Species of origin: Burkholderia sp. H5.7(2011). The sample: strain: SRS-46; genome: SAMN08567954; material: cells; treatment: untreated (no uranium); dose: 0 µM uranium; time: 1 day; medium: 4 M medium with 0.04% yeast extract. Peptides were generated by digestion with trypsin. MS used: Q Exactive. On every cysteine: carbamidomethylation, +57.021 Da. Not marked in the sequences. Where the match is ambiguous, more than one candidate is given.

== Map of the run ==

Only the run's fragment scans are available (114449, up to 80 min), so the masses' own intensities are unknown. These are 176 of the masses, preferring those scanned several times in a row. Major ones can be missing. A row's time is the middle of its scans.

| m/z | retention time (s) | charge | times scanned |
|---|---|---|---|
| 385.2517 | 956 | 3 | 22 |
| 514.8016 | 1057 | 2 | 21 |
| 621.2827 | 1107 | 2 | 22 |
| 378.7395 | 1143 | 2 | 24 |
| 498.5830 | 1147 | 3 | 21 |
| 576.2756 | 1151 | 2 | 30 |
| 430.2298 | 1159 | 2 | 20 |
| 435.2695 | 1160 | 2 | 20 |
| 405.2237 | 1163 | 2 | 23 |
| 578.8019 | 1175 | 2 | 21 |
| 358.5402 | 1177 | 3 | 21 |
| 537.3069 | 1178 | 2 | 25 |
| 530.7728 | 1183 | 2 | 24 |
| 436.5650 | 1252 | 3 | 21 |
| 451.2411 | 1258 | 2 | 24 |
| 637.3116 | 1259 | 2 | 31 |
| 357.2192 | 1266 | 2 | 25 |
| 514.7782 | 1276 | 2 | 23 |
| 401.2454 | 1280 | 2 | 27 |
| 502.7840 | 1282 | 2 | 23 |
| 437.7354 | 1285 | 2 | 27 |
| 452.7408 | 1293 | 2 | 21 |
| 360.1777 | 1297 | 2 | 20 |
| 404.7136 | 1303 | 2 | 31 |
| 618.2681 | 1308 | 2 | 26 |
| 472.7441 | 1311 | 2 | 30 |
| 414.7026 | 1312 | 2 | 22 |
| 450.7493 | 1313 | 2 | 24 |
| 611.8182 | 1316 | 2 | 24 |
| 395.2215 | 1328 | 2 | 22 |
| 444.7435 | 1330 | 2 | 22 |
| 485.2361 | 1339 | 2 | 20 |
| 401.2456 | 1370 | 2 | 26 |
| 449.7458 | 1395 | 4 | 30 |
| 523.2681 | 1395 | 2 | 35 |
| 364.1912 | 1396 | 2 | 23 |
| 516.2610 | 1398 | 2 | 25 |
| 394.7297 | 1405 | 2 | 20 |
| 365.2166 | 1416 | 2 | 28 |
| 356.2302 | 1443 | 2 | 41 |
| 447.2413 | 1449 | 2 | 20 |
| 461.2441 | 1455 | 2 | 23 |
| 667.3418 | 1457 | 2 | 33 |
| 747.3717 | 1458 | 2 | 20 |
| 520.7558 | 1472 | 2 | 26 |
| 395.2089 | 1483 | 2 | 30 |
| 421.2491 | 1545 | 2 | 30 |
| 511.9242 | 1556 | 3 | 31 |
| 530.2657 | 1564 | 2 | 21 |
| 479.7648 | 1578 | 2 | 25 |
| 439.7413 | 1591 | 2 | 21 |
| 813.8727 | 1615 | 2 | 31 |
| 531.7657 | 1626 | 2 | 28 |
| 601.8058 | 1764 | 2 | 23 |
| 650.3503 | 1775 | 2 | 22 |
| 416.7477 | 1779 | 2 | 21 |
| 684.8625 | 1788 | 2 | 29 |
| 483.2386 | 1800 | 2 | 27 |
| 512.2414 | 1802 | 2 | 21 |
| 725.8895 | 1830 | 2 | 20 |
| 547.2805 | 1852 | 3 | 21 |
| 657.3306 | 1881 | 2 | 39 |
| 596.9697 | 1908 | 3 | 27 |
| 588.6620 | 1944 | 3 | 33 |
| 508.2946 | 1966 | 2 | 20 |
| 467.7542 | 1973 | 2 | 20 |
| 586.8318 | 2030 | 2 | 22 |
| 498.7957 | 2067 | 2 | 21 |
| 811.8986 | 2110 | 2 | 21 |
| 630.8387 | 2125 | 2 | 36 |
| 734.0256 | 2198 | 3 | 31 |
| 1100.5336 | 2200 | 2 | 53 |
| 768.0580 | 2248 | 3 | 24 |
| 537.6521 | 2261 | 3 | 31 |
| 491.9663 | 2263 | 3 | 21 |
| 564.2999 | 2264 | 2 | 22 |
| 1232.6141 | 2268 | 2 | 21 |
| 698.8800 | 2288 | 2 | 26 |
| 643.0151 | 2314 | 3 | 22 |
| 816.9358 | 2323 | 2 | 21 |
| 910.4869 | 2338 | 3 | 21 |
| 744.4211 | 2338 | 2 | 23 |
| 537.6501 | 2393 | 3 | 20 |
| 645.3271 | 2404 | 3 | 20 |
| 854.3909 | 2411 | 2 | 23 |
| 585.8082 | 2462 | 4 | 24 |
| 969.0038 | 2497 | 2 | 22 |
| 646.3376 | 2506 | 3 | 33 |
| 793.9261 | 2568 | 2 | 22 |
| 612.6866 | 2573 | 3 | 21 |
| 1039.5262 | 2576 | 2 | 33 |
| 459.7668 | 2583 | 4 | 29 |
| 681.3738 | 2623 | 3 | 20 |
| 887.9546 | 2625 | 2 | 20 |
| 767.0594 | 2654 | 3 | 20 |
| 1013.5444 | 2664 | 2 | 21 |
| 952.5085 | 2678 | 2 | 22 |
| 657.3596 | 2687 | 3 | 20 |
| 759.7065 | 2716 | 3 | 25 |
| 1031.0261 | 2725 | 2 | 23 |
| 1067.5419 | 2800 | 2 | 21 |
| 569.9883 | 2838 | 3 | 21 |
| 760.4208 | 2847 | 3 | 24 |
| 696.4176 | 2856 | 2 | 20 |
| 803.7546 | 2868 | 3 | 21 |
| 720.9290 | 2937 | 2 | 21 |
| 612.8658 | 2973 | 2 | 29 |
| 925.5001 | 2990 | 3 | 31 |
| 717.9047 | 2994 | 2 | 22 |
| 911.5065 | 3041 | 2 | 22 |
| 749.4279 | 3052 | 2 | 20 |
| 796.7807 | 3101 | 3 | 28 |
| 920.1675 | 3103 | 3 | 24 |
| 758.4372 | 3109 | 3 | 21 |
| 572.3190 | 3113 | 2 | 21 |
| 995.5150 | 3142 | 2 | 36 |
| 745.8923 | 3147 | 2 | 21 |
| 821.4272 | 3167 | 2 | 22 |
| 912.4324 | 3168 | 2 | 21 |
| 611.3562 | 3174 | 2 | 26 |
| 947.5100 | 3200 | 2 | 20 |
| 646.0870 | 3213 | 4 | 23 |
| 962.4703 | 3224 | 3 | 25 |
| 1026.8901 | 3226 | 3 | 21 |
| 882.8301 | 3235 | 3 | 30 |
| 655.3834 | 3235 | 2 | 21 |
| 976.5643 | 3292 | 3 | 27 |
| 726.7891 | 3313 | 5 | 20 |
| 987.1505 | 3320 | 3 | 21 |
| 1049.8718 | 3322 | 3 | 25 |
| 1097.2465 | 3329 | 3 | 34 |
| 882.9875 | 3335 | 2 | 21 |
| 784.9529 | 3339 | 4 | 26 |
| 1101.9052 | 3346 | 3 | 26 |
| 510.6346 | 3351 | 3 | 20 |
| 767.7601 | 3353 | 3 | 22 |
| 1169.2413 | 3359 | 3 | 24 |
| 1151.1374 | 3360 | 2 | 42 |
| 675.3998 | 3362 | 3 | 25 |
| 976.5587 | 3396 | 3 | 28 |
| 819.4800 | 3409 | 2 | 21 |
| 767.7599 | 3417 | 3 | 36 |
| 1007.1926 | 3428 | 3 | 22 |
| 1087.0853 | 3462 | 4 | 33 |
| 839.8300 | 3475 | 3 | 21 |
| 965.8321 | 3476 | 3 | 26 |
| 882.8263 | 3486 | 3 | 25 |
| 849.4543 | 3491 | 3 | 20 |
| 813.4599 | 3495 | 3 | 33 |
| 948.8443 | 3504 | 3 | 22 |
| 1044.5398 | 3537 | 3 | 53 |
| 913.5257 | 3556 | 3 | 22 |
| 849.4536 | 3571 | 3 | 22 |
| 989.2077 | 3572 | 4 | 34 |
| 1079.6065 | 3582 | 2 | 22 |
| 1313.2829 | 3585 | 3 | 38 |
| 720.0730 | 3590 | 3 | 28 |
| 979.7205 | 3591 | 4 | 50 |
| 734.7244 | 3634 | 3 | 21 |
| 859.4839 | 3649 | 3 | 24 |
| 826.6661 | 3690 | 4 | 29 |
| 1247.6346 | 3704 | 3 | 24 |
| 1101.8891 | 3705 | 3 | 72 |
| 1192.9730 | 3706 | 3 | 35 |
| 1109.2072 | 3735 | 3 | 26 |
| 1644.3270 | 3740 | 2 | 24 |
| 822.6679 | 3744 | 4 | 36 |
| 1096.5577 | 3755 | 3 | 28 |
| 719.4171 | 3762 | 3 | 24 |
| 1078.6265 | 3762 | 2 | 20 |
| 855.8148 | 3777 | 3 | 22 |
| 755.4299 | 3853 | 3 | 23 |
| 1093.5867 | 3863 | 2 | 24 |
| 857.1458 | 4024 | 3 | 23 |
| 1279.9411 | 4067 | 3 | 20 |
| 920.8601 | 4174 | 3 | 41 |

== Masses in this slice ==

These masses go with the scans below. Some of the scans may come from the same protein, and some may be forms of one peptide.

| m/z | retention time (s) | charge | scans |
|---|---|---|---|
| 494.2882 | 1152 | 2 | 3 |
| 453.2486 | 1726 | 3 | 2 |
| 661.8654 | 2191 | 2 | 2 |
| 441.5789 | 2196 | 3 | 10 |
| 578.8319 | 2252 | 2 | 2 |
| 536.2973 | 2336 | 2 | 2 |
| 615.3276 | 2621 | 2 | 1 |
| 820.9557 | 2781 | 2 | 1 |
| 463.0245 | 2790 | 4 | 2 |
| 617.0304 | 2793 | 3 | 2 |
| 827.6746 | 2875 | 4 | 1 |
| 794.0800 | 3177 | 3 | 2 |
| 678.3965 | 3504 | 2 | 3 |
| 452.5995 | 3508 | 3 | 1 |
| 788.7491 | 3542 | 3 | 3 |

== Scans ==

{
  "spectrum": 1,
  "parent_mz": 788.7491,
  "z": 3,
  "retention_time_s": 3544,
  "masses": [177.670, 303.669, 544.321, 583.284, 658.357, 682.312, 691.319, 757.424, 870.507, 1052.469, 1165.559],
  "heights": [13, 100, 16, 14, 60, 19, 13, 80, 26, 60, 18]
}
Annotation: y5 (544.321), y6 +N (658.357), y7 +V (757.424), y8 +L (870.507), b11 (1052.469), b12 +L (1165.559), b12^2+ (583.284), b14^2+ +SE (691.319), b14-H2O^2+ (682.312)
Match: AATHPDGMTGLLSELLVNGLAQR
How sure: 90%
Next best: -

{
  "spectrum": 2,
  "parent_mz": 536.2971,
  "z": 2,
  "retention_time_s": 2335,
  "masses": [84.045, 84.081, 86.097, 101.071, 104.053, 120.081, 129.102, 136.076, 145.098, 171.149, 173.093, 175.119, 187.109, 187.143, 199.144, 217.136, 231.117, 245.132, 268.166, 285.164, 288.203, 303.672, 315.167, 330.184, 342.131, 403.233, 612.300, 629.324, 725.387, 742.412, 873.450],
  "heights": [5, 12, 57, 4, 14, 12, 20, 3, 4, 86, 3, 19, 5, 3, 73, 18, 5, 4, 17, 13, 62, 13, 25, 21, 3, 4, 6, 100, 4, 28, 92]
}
Annotation: none made
Match: not identified

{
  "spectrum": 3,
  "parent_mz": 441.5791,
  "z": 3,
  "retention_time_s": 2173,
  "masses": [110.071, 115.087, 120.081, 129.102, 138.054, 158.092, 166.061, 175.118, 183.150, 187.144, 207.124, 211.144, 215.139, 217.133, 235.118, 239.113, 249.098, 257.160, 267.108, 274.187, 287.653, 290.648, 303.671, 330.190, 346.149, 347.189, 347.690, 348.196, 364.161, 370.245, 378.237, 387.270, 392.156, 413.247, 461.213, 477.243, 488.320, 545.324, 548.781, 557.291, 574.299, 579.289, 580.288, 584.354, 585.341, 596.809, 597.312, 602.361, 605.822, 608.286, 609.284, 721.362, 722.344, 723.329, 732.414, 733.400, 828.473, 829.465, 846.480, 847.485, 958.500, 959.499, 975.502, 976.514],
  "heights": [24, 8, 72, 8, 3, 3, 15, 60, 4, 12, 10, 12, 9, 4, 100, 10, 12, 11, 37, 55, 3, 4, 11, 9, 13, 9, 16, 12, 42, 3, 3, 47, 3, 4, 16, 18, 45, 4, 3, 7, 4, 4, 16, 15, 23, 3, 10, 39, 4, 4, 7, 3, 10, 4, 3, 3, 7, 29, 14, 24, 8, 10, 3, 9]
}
Annotation: y1 +R (175.118), y2 +V (274.187), y3 +L (387.270), y4 +T (488.320), y5 +N (602.361), y7 +PF (846.480), b2 +IP (211.144), b3 +H (348.196), b4 +E (477.243), b5 +P (574.299), b5^2+ (287.653), b6 +F (721.362), y1-NH3 (158.092), y2-NH3 (257.160), y3-NH3 (370.245), y5-H2O (584.354), y5-NH3 (585.341), y6-NH3 (732.414), y7-H2O (828.473), y7-NH3 (829.465), y8-NH3 (958.500), y10-NH3^2+ (596.809), b3-H2O (330.190), a2 (183.150), internal-TL-CO (187.144), internal-PH-CO (207.124), internal-TL (215.139), internal-PH (235.118), internal-HE-CO (239.113), internal-HE-H2O (249.098), internal-HE (267.108), internal-PHE-H2O (346.149), internal-PHE (364.161), internal-PHEP (461.213), Imm-H (110.071), Imm-F (120.081), y8-NH3 iso1 (959.499)
Match: IPHEPFNTLVR
How sure: 99%
Next best: -

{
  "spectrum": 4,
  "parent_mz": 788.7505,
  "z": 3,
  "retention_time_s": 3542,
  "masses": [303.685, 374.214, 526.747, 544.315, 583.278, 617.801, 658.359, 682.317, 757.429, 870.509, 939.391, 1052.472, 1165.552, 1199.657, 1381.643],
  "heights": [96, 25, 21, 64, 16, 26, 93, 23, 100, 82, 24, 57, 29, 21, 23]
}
Same precursor as scan 1 and at about the same time. Recurring here: that scan's b11, b12, b12^2+, y5, y6, y7 and y8.
Annotation: y3 +AQR (374.214), y5 +GL (544.315), y6 +N (658.359), y7 +V (757.429), y8 +L (870.509), y11 +SEL (1199.657), b10 (939.391), b11 +L (1052.472), b11^2+ (526.747), b12 +L (1165.552), b12^2+ (583.278), b14 +SE (1381.643), b13-H2O^2+ (617.801), b14-H2O^2+ (682.317)
Match: AATHPDGMTGLLSELLVNGLAQR
How sure: 90%
Next best: -

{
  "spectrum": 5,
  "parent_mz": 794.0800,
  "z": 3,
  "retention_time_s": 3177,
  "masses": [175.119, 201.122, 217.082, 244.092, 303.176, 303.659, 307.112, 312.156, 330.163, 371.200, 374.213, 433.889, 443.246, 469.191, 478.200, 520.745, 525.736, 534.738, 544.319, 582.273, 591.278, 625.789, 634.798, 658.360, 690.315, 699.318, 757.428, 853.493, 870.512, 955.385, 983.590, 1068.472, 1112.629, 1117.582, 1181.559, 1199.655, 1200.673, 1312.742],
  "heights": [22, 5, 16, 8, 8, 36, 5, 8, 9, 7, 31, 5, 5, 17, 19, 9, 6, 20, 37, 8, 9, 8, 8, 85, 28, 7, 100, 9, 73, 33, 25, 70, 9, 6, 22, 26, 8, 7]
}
Relative to scan 4, the neutral mass is about 15.99 Da heavier. Recurring here: scan 4's y3, y5, y6, y7, y8 and y11. Shifted by that mass, divided by the ion's charge: scan 4's b10 to 955.385, b11 to 1068.472, b11^2+ to 534.738, b12 to 1181.559, b12^2+ to 591.278.
Annotation: y1 +R (175.119), y2 +Q (303.176), y3 +A (374.213), y5 +GL (544.319), y6 +N (658.360), y7 +V (757.428), y8 +L (870.512), y9 +L (983.590), y10 +E (1112.629), y11 +S (1199.655), y12 +L (1312.742), b10 (955.385), b10^2+ (478.200), b11 +L (1068.472), b11^2+ (534.738), b12 +L (1181.559), b12^2+ (591.278), b13^2+ +S (634.798), b14^2+ +E (699.318), y8-NH3 (853.493), b10-H2O^2+ (469.191), b11-H2O^2+ (525.736), b12-H2O^2+ (582.273), b13-H2O^2+ (625.789), b14-H2O^2+ (690.315), internal-LS (201.122), internal-SE (217.082), internal-LSE-H2O (312.156), internal-LSE (330.163), internal-LLSE (443.246)
Match: AATHPDGM(+15.99)TGLLSELLVNGLAQR
How sure: 99%
Next best: -

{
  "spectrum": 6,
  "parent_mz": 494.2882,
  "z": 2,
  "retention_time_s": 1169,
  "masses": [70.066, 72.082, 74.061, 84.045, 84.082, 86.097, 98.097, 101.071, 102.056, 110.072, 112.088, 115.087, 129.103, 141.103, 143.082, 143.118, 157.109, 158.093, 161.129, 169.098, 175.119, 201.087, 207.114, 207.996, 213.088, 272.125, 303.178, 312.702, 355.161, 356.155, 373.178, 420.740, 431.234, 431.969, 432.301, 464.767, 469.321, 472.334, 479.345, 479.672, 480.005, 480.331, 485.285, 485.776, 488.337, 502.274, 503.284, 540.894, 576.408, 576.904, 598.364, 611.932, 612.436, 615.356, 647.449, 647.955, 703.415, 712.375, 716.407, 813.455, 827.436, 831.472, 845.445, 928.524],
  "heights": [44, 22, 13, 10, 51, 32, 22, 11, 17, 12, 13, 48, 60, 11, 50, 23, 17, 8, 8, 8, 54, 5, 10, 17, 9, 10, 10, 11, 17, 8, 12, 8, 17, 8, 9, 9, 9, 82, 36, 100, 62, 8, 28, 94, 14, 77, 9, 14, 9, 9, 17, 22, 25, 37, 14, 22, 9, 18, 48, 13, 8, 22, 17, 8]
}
Annotation: y1 +R (175.119), y2 +Q (303.178), y4 +IS (503.284), y6 +SI (703.415), y7 +Q (831.472), b4 (485.285), b5 +I (598.364), b7 +SQ (813.455), y1-H2O (157.109), y1-NH3 (158.093), y3-NH3 (373.178), parent-NH3^2+ (485.776), Imm-Q-NH3 (84.045), Imm-L/I (86.097), Imm-Q (101.071), Imm-R-NH3 (112.088)
Match: RQSIISQR
How sure: 99%
Next best: -

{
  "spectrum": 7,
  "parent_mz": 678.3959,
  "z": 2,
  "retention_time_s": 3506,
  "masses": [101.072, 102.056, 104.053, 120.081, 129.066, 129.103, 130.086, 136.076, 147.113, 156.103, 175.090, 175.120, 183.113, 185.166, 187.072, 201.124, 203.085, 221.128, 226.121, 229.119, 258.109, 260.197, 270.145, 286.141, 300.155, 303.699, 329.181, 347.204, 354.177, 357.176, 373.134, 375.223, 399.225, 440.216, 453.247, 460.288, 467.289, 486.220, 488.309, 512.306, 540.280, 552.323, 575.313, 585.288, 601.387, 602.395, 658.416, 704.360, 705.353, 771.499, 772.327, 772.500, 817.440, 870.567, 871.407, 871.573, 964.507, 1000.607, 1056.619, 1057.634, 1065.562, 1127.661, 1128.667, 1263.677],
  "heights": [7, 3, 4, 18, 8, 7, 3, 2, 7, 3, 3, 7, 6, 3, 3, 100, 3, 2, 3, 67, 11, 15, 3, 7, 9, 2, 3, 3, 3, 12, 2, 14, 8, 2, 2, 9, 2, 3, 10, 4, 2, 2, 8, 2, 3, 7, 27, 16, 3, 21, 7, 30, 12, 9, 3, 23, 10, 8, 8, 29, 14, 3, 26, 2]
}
Annotation: y1 +K (147.113), y2 +L (260.197), y3 +D (375.223), y4 +I (488.309), y5 +L (601.387), y6 +G (658.416), y7 +L (771.499), y8 +V (870.567), y10 +GE (1056.619), y11 +A (1127.661), b2 +DL (229.119), b3 +A (300.155), b4 +G (357.176), b5 +E (486.220), b6 +V (585.288), y1-H2O (129.103), y1-NH3 (130.086), a2 (201.124), a4 (329.181), internal-AG-CO (101.072), internal-AG (129.066), internal-GE (187.072), internal-AGE (258.109), internal-GEV (286.141), internal-GEVL (399.225), Imm-E (102.056)
Match: DLAGEVLGLIDLK
How sure: 99%
Next best: -

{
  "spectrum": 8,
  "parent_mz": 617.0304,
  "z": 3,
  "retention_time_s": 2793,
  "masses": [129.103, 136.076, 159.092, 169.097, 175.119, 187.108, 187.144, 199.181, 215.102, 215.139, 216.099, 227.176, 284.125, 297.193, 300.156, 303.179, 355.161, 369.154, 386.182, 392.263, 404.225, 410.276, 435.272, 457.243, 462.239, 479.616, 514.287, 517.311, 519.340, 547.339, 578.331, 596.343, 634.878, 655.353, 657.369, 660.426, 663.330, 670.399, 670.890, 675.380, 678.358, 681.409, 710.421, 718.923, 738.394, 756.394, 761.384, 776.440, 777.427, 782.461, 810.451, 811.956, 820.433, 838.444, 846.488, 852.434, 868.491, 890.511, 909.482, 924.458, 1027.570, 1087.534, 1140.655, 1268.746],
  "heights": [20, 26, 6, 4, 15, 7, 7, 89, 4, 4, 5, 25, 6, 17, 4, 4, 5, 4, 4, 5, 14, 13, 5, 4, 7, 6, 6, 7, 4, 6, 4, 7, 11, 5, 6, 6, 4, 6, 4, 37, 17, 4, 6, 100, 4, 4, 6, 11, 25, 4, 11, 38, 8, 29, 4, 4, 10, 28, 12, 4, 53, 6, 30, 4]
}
Annotation: y1 +R (175.119), y3 +FL (435.272), y5 +NE (678.358), y6 +V (777.427), y7 +L (890.511), y8 +H (1027.570), y8^2+ (514.287), y9 +L (1140.655), y10 +K (1268.746), y10^2+ (634.878), y11^2+ +A (670.399), y12^2+ +P (718.923), y13^2+ +D (776.440), y14^2+ +A (811.956), y15^2+ +I (868.491), b2 +LI (227.176), a2 (199.181), internal-PA (169.097), internal-ADP (284.125), internal-PAK (297.193), internal-IAD (300.156), internal-ADPA (355.161), internal-PAKL (410.276), internal-PAKLH (547.339)
Match: LIADPAKLHLVNEFLR
How sure: 99%
Next best: -

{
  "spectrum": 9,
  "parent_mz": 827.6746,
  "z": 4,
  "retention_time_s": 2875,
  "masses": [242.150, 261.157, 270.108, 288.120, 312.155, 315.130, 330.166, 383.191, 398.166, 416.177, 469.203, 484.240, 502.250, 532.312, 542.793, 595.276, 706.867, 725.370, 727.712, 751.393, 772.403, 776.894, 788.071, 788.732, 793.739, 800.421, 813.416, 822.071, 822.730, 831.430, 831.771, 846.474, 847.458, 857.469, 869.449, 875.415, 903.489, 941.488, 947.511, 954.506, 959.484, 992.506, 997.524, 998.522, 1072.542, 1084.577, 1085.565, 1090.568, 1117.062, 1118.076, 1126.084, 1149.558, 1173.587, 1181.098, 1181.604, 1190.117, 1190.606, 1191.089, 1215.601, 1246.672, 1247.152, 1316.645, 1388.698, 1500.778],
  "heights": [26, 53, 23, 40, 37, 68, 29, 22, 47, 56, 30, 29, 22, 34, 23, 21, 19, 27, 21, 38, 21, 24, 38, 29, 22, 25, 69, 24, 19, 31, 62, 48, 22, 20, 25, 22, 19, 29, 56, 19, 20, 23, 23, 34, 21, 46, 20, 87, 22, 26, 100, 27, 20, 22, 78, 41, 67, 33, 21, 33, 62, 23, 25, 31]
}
Annotation: y2 +NK (261.157), y5 +SAL (532.312), y9 (846.474), y10 +T (947.511), y11 +H (1084.577), y11^2+ (542.793), y12 +M (1215.601), y13 +T (1316.645), y15 +LA (1500.778), y16^2+ +V (800.421), y20^2+ (997.524), y22^2+ +GE (1090.568), y23^2+ +A (1126.084), y24^2+ +Q (1190.117), y24^3+ (793.739), y25^2+ +L (1246.672), y25^3+ (831.430), y30^3+ (998.522), b3 +DAQ (315.130), b4 +T (416.177), b23^2+ (1181.098), b28^2+ (1388.698), y23-H2O^2+ (1117.062), y24-NH3^2+ (1181.604), b4-H2O (398.166), b5-H2O (469.203), internal-LQ (242.150), internal-TAD-H2O (270.108), internal-TAD (288.120), internal-DTL-H2O (312.155), internal-DTL (330.166), y25^3+ iso1 (831.771)
Match: DAQTADTLLQAGESGHLVLATMHTGSAVSALNK
How sure: 99%
Next best: -

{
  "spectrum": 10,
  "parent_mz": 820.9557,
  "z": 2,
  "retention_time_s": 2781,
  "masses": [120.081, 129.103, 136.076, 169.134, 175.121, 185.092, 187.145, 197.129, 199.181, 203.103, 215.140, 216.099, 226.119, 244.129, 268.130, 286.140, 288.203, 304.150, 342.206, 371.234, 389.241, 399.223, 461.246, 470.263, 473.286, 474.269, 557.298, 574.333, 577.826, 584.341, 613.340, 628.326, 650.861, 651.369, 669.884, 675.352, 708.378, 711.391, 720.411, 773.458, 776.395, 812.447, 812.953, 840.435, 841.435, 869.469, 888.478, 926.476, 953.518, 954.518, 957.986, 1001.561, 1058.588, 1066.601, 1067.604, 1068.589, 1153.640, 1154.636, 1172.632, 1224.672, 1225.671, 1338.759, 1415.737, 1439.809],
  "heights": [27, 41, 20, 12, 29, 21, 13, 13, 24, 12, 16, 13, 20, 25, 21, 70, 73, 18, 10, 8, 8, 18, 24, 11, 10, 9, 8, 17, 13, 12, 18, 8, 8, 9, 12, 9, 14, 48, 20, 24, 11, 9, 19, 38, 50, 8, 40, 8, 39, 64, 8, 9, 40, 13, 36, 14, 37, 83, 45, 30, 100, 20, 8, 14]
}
Annotation: none made
Match: unknown

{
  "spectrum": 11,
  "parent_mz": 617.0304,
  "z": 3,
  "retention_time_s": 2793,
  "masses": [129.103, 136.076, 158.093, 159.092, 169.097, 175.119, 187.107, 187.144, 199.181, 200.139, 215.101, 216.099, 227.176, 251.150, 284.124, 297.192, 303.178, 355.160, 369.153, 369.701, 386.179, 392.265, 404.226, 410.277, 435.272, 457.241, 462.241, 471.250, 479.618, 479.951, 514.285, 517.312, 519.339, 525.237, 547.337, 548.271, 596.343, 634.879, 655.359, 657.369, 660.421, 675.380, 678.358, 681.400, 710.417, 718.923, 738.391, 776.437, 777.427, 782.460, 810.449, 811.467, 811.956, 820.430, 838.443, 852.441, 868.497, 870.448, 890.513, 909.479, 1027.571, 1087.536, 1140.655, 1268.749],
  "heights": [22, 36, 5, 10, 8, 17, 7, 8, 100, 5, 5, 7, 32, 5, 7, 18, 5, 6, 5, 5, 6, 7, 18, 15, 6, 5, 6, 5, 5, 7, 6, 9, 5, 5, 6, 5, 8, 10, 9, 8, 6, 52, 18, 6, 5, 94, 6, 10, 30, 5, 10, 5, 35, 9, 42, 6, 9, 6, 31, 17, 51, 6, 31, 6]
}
Same precursor as scan 8 and at about the same time. Recurring here: scan 8's y8^2+, y9, y10, y10^2+, y12^2+, y13^2+, y14^2+ and y15^2+.
Annotation: y1 +R (175.119), y3 +FL (435.272), y5 +NE (678.358), y6 +V (777.427), y7 +L (890.513), y8 +H (1027.571), y8^2+ (514.285), y9 +L (1140.655), y10 +K (1268.749), y10^2+ (634.879), y12^2+ +PA (718.923), y13^2+ +D (776.437), y14^2+ +A (811.956), y15^2+ +I (868.497), b2 +LI (227.176), y1-NH3 (158.093), a2 (199.181), internal-PA (169.097), internal-AK (200.139), internal-LH (251.150), internal-ADP (284.124), internal-PAK (297.192), internal-ADPA (355.160), internal-PAKL (410.277), internal-PAKLH (547.337), internal-PAKLHL (660.421)
Match: LIADPAKLHLVNEFLR
How sure: 99%
Next best: -

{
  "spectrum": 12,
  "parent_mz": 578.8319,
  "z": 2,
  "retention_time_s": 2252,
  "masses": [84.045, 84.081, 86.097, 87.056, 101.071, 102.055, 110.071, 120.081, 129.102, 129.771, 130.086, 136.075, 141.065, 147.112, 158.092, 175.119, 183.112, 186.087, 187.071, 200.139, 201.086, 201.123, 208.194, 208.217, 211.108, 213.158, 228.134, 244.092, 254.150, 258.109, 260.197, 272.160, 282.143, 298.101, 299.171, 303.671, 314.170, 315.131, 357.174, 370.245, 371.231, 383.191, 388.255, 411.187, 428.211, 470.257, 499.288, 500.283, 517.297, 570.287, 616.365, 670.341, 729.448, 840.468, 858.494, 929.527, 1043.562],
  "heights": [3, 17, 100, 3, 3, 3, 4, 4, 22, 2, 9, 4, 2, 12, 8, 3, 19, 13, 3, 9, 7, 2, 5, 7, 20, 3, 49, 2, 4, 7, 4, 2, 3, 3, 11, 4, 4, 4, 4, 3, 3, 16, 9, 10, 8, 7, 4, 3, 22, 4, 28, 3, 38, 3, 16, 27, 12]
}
Annotation: y1 +K (147.112), y2 +L (260.197), y3 +Q (388.255), y4 +E (517.297), y5 +V (616.365), y6 +L (729.448), y7 +E (858.494), y8 +A (929.527), y9 +N (1043.562), b2 +LN (228.134), b3 +A (299.171), b4 +E (428.211), y1-H2O (129.102), y1-NH3 (130.086), y3-H2O (370.245), y3-NH3 (371.231), y4-H2O (499.288), b2-NH3 (211.108), b3-NH3 (282.143), b4-NH3 (411.187), a2 (200.139), internal-NA-CO (158.092), internal-NA (186.087), internal-AE (201.086), internal-LV (213.158), internal-EQ (258.109), internal-AEL (314.170), internal-NAE (315.131), internal-VEQ (357.174), internal-LVEQ (470.257), Imm-E-H2O (84.045), Imm-K-NH3 (84.081), Imm-L/I (86.097), Imm-N (87.056), Imm-Q (101.071), Imm-E (102.055)
Match: LNAELVEQLK
How sure: 99%
Next best: -

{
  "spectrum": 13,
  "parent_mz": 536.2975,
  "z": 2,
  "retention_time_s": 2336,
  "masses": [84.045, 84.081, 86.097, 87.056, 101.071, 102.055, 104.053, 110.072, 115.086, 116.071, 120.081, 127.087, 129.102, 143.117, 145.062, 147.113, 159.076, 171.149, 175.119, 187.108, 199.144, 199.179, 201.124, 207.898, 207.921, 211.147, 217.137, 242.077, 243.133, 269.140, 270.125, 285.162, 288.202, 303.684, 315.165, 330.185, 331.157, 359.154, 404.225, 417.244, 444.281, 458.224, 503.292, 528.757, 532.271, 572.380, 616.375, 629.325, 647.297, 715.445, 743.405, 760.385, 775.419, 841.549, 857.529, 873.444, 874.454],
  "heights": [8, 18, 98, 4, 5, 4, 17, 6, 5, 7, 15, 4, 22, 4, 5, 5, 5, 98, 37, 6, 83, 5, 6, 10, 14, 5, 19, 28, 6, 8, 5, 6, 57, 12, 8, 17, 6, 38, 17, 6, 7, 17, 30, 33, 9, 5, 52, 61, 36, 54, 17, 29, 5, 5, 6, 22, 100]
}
Annotation: none made
Match: no peptide assigned

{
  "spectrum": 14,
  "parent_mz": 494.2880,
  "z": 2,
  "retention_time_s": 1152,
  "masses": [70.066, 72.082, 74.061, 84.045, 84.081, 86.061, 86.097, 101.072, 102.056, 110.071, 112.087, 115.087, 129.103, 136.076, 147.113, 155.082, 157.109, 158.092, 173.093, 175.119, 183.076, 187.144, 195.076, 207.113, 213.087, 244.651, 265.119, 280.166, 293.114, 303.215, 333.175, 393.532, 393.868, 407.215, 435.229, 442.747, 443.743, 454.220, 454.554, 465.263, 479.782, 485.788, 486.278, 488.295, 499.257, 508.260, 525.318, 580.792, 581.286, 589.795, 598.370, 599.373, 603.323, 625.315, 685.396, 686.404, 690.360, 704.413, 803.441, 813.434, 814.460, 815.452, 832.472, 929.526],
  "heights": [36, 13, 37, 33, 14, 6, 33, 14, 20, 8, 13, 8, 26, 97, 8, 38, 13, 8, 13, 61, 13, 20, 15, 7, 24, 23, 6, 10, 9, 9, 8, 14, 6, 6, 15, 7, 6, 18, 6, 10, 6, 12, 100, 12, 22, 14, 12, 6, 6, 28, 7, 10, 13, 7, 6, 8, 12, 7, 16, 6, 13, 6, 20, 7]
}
Annotation: y1 +R (175.119), b5 (598.370), b6 +S (685.396), y1-H2O (157.109), y1-NH3 (158.092), Imm-Q-NH3 (84.045), Imm-L/I (86.097), Imm-Q (101.072), Imm-R-NH3 (112.087)
Match: RQSIISQR
How sure: 90%
Next best: -

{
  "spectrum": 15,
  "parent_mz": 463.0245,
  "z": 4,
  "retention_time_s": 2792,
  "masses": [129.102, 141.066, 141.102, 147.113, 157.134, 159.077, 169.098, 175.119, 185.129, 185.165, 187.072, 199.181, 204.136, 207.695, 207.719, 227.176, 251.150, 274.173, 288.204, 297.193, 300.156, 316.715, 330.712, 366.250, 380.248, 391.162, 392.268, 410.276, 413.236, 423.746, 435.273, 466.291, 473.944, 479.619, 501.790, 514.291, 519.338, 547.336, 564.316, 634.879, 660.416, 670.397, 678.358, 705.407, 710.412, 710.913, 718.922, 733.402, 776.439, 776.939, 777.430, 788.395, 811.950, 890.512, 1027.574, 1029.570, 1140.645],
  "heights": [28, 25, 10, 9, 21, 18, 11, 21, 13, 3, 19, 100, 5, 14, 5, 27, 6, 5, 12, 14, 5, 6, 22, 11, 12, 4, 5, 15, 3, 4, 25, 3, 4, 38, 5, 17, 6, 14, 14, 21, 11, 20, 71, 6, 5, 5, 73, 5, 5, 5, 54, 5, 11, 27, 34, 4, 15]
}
Same neutral mass as scan 8, in a different charge state and at about the same time. Recurring here: scan 8's y8, y8^2+, y9, y10^2+, y11^2+, y12^2+, y13^2+ and y14^2+.
Annotation: y1 +R (175.119), y2 +L (288.204), y3 +F (435.273), y4 +E (564.316), y5 +N (678.358), y6 +V (777.430), y7 +L (890.512), y8 +H (1027.574), y8^2+ (514.291), y9 +L (1140.645), y10^2+ +K (634.879), y11^2+ +A (670.397), y12^2+ +P (718.922), y12^3+ (479.619), y13^2+ +D (776.439), y14^2+ +A (811.950), b2 +LI (227.176), b4 +AD (413.236), y12-NH3^2+ (710.412), a2 (199.181), internal-PA-CO (141.102), internal-IA-CO (157.134), internal-AD-CO (159.077), internal-PA (169.098), internal-IA (185.129), internal-AD (187.072), internal-LH (251.150), internal-PAK (297.193), internal-IAD (300.156), internal-NEF (391.162), internal-PAKL (410.276), internal-PAKLH (547.336), y12-NH3^2+ iso1 (710.913), y13^2+ iso1 (776.939)
Match: LIADPAKLHLVNEFLR
How sure: 99%
Next best: -

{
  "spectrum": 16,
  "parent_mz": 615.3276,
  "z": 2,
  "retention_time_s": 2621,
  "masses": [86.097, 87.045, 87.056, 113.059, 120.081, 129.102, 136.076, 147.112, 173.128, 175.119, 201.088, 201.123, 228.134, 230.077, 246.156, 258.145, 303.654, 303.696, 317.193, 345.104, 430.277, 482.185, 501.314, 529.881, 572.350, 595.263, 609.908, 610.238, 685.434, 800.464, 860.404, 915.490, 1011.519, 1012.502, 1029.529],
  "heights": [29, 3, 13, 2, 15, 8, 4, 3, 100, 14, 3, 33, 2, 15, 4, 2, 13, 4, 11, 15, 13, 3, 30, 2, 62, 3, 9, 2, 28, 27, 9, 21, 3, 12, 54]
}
Annotation: y1 +R (175.119), y2 +A (246.156), y3 +A (317.193), y4 +L (430.277), y5 +A (501.314), y6 +A (572.350), y7 +L (685.434), y8 +D (800.464), y9 +D (915.490), y10 +N (1029.529), b2 +SL (201.123), y10-H2O (1011.519), y10-NH3 (1012.502), a2 (173.128), internal-LN (228.134), internal-ND (230.077), internal-NDD (345.104), Imm-L/I (86.097), Imm-N (87.056)
Match: SLNDDLAALAAR
How sure: 99%
Next best: -

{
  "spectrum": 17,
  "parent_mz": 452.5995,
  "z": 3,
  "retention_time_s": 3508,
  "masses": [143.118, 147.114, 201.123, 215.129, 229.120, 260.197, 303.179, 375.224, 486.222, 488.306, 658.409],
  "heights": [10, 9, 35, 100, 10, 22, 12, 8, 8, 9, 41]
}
Same neutral mass as scan 7, at another charge and at about the same time. Shared peaks include that scan's b2, b5, y1, y2, y3, y4 and y6.
Annotation: y1 +K (147.114), y2 +L (260.197), y3 +D (375.224), y4 +I (488.306), y6 +GL (658.409), b2 +DL (229.120), b5 +AGE (486.222), a2 (201.123)
Match: DLAGEVLGLIDLK
How sure: 99%
Next best: -

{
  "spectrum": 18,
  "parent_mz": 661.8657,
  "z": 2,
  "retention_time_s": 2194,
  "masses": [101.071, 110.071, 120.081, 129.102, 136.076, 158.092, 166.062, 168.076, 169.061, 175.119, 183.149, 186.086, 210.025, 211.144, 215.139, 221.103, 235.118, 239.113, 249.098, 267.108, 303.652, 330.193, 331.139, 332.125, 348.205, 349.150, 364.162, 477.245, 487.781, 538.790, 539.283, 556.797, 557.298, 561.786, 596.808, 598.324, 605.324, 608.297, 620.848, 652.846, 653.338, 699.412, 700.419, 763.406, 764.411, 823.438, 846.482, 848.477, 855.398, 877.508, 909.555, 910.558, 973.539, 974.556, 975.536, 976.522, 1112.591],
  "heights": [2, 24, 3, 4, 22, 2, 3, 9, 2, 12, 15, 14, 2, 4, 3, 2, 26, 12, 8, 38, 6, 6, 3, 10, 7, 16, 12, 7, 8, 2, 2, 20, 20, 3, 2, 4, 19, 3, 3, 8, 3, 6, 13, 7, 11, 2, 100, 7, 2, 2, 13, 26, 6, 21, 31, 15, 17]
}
Same neutral mass as scan 3, at another charge and at about the same time. Shared peaks include scan 3's b2, b3, b4, y1 and y7.
Annotation: y1 +R (175.119), y7 (846.482), y8 +E (975.536), y9 +H (1112.591), y9^2+ (556.797), y10^2+ +P (605.324), b2 +IP (211.144), b3 +H (348.205), b4 +E (477.245), y1-NH3 (158.092), y10-NH3^2+ (596.808), b3-H2O (330.193), a2 (183.149), parent-NH3^2+ (653.338), internal-TL (215.139), internal-PH (235.118), internal-HE-CO (239.113), internal-HE-H2O (249.098), internal-HE (267.108), internal-PHE (364.162), Imm-H (110.071), Imm-F (120.081), y9^2+ iso1 (557.298)
Match: IPHEPFNTLVR
How sure: 98%
Next best: -

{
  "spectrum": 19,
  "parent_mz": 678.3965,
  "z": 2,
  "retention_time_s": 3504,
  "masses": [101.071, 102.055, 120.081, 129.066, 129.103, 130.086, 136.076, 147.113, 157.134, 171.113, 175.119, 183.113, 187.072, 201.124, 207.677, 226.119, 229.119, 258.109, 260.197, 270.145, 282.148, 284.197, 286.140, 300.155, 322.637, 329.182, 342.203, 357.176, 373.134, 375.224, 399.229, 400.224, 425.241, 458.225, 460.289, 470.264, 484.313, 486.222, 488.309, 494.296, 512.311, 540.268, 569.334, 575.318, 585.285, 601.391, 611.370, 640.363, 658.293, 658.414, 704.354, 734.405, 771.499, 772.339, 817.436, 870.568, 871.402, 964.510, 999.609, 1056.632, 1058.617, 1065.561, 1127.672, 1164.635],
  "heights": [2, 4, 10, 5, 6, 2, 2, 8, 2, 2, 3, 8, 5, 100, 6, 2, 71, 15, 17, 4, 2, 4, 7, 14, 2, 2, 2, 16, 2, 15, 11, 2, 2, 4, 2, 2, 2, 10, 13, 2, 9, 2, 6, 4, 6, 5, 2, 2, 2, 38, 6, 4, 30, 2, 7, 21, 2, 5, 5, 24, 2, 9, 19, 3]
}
Same precursor as scan 7 and at about the same time. Recurring here: scan 7's y3, y4, y5, y6, y7, y8, y10 and y11.
Annotation: y1 +K (147.113), y2 +L (260.197), y3 +D (375.224), y4 +I (488.309), y5 +L (601.391), y6 +G (658.414), y7 +L (771.499), y8 +V (870.568), y9 +E (999.609), y10 +G (1056.632), y11 +A (1127.672), b2 +DL (229.119), b3 +A (300.155), b4 +G (357.176), b5 +E (486.222), b6 +V (585.285), y1-H2O (129.103), y1-NH3 (130.086), b3-H2O (282.148), a2 (201.124), a4 (329.182), a5 (458.225), internal-AG-CO (101.071), internal-AG (129.066), internal-LG (171.113), internal-GE (187.072), internal-AGE (258.109), internal-LGL (284.197), internal-GEV (286.140), internal-EVL (342.203), Imm-E (102.055)
Match: DLAGEVLGLIDLK
How sure: 99%
Next best: -

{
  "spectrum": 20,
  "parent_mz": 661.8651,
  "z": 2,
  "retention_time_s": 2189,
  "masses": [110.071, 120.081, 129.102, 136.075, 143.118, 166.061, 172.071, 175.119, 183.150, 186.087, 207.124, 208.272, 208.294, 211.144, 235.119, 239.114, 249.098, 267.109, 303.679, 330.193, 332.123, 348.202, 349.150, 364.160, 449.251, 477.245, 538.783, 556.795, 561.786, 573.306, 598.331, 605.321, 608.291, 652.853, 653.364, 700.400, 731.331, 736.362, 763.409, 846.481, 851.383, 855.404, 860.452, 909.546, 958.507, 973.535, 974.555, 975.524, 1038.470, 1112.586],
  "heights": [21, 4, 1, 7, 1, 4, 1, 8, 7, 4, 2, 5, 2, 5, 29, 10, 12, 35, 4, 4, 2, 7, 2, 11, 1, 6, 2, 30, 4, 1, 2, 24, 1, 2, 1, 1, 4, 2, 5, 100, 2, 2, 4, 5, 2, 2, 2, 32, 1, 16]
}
The same neutral mass as scan 3, in a different charge state and at about the same time. Recurring here: scan 3's b2, b3, b4, y1 and y7.
Annotation: y1 +R (175.119), y7 (846.481), y8 +E (975.524), y9 +H (1112.586), y9^2+ (556.795), y10^2+ +P (605.321), b2 +IP (211.144), b3 +H (348.202), b4 +E (477.245), y8-NH3 (958.507), b3-H2O (330.193), a2 (183.150), a4 (449.251), parent-H2O^2+ (652.853), internal-PH-CO (207.124), internal-PH (235.119), internal-HE-CO (239.114), internal-HE-H2O (249.098), internal-HE (267.109), internal-PHE (364.160), internal-PFNTL (573.306), Imm-H (110.071), Imm-F (120.081)
Match: IPHEPFNTLVR
How sure: 98%
Next best: -

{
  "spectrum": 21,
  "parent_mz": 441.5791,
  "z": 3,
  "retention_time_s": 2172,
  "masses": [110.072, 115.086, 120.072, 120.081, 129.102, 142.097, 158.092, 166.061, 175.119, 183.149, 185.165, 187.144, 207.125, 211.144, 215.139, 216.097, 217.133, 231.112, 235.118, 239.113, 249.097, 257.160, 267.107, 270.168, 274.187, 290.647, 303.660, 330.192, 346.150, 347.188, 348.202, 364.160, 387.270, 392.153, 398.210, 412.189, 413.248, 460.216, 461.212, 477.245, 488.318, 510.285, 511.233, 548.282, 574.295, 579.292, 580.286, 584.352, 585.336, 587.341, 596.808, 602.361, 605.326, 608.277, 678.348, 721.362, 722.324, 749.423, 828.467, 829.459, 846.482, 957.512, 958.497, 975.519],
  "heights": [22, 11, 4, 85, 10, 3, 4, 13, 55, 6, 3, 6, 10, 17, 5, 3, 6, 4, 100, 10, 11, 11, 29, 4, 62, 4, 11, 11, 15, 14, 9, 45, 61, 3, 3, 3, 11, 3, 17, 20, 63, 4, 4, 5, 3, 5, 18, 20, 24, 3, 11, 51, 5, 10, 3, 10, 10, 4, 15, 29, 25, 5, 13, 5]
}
The same precursor as scan 3 and at about the same time. Shared peaks include scan 3's b5, b6, y1, y2, y3, y4, y5 and y7.
Annotation: y1 +R (175.119), y2 +V (274.187), y3 +L (387.270), y4 +T (488.318), y5 +N (602.361), y6 +F (749.423), y7 +P (846.482), y8 +E (975.519), y10^2+ +PH (605.326), b2 +IP (211.144), b3 +H (348.202), b4 +E (477.245), b5 +P (574.295), b6 +F (721.362), y1-NH3 (158.092), y2-NH3 (257.160), y5-H2O (584.352), y5-NH3 (585.336), y7-H2O (828.467), y7-NH3 (829.459), y8-H2O (957.512), y8-NH3 (958.497), y9-NH3^2+ (548.282), y10-NH3^2+ (596.808), b3-H2O (330.192), b8-NH3^2+ (460.216), a2 (183.149), internal-TL-CO (187.144), internal-PH-CO (207.125), internal-TL (215.139), internal-NT (216.097), internal-PH (235.118), internal-HE-CO (239.113), internal-HE-H2O (249.097), internal-HE (267.107), internal-PHE-H2O (346.150), internal-PHE (364.160), internal-PHEP (461.212), internal-PHEPF (608.277), internal-PHEPFN (722.324), Imm-H (110.072), Imm-F (120.081)
Match: IPHEPFNTLVR
How sure: 99%
Next best: -

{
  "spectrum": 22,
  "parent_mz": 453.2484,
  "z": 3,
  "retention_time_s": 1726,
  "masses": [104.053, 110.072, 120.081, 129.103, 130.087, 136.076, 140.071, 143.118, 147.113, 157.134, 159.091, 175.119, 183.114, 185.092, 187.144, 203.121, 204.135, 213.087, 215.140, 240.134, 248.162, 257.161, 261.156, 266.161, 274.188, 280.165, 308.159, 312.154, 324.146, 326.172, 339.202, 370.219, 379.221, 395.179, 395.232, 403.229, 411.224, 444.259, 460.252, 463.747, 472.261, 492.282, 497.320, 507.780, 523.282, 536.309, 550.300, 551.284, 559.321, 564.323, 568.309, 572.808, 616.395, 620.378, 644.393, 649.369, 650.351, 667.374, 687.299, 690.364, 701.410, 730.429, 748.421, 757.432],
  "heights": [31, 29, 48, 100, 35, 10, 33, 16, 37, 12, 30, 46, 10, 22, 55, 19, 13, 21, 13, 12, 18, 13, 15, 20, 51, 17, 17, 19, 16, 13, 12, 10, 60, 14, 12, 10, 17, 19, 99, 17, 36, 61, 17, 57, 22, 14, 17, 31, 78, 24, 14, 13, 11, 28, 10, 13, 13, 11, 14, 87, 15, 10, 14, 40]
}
Annotation: y1 +R (175.119), y2 +V (274.188), y3 +E (403.229), y4 +G (460.252), y5 +V (559.321), y5^2+ (280.165), y6 +M (690.364), b2 +QK (257.161), b5 +PDV (568.309), b6 +V (667.374), b2-NH3 (240.134), b2-H2O^2+ (120.081), b5-H2O (550.300), b5-NH3 (551.284), b6-H2O (649.369), b6-NH3 (650.351), internal-PDV (312.154), internal-PDVV (411.224), Imm-M (104.053)
Match: QKPDVVMVGEVR at M+1
How sure: 99%
Next best: -

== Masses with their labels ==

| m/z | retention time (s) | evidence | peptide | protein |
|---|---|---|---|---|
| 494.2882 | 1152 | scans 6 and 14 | RQSIISQR | Twitching motility protein PilT (A0A119UU63) |
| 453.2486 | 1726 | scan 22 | QKPDVVMVGEVR at M+1 | Twitching motility protein PilT (A0A119UU63) |
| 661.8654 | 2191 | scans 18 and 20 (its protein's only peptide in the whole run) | IPHEPFNTLVR | Panthothenate synthetase (A0AAX2RMQ3) (rests on one peptide) |
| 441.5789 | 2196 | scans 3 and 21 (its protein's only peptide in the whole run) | IPHEPFNTLVR | Panthothenate synthetase (A0AAX2RMQ3) (rests on one peptide) |
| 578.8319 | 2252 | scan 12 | LNAELVEQLK | Uncharacterized protein (A0A0J5XGE7) |
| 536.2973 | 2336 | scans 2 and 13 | no label | - |
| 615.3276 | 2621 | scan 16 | SLNDDLAALAAR | Twitching motility protein PilT (A0A119UU63) |
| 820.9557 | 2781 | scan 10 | no label | - |
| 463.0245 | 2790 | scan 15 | LIADPAKLHLVNEFLR | Twitching motility protein PilT (A0A119UU63) |
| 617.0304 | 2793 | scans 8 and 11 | LIADPAKLHLVNEFLR | Twitching motility protein PilT (A0A119UU63) |
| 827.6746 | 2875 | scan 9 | DAQTADTLLQAGESGHLVLATMHTGSAVSALNK | Twitching motility protein PilT (A0A119UU63) |
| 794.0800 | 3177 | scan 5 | AATHPDGM(+15.99)TGLLSELLVNGLAQR | Uncharacterized protein (A0A0J5XGE7) |
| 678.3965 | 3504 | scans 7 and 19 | DLAGEVLGLIDLK | Twitching motility protein PilT (A0A119UU63) |
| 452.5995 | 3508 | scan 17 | DLAGEVLGLIDLK | Twitching motility protein PilT (A0A119UU63) |
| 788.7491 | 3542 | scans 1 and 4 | AATHPDGMTGLLSELLVNGLAQR | Uncharacterized protein (A0A0J5XGE7) |

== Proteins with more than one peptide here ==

- Scans 1, 4, 5 and 12: 2 peptides of Uncharacterized protein (VL15_04870, A0A0J5XGE7, Burkholderia cepacia). These scans cover residues 59-68 and 71-93 of its 95 residues.
- Scans 6, 7, 8, 9, 11, 14, 15, 16, 17, 19 and 22: 6 peptides of Twitching motility protein PilT (WM16_00925, A0A119UU63, Burkholderia ubonensis). These scans cover residues 11-23, 179-186, 205-249, 304-319 and 328-339 of its 367 residues.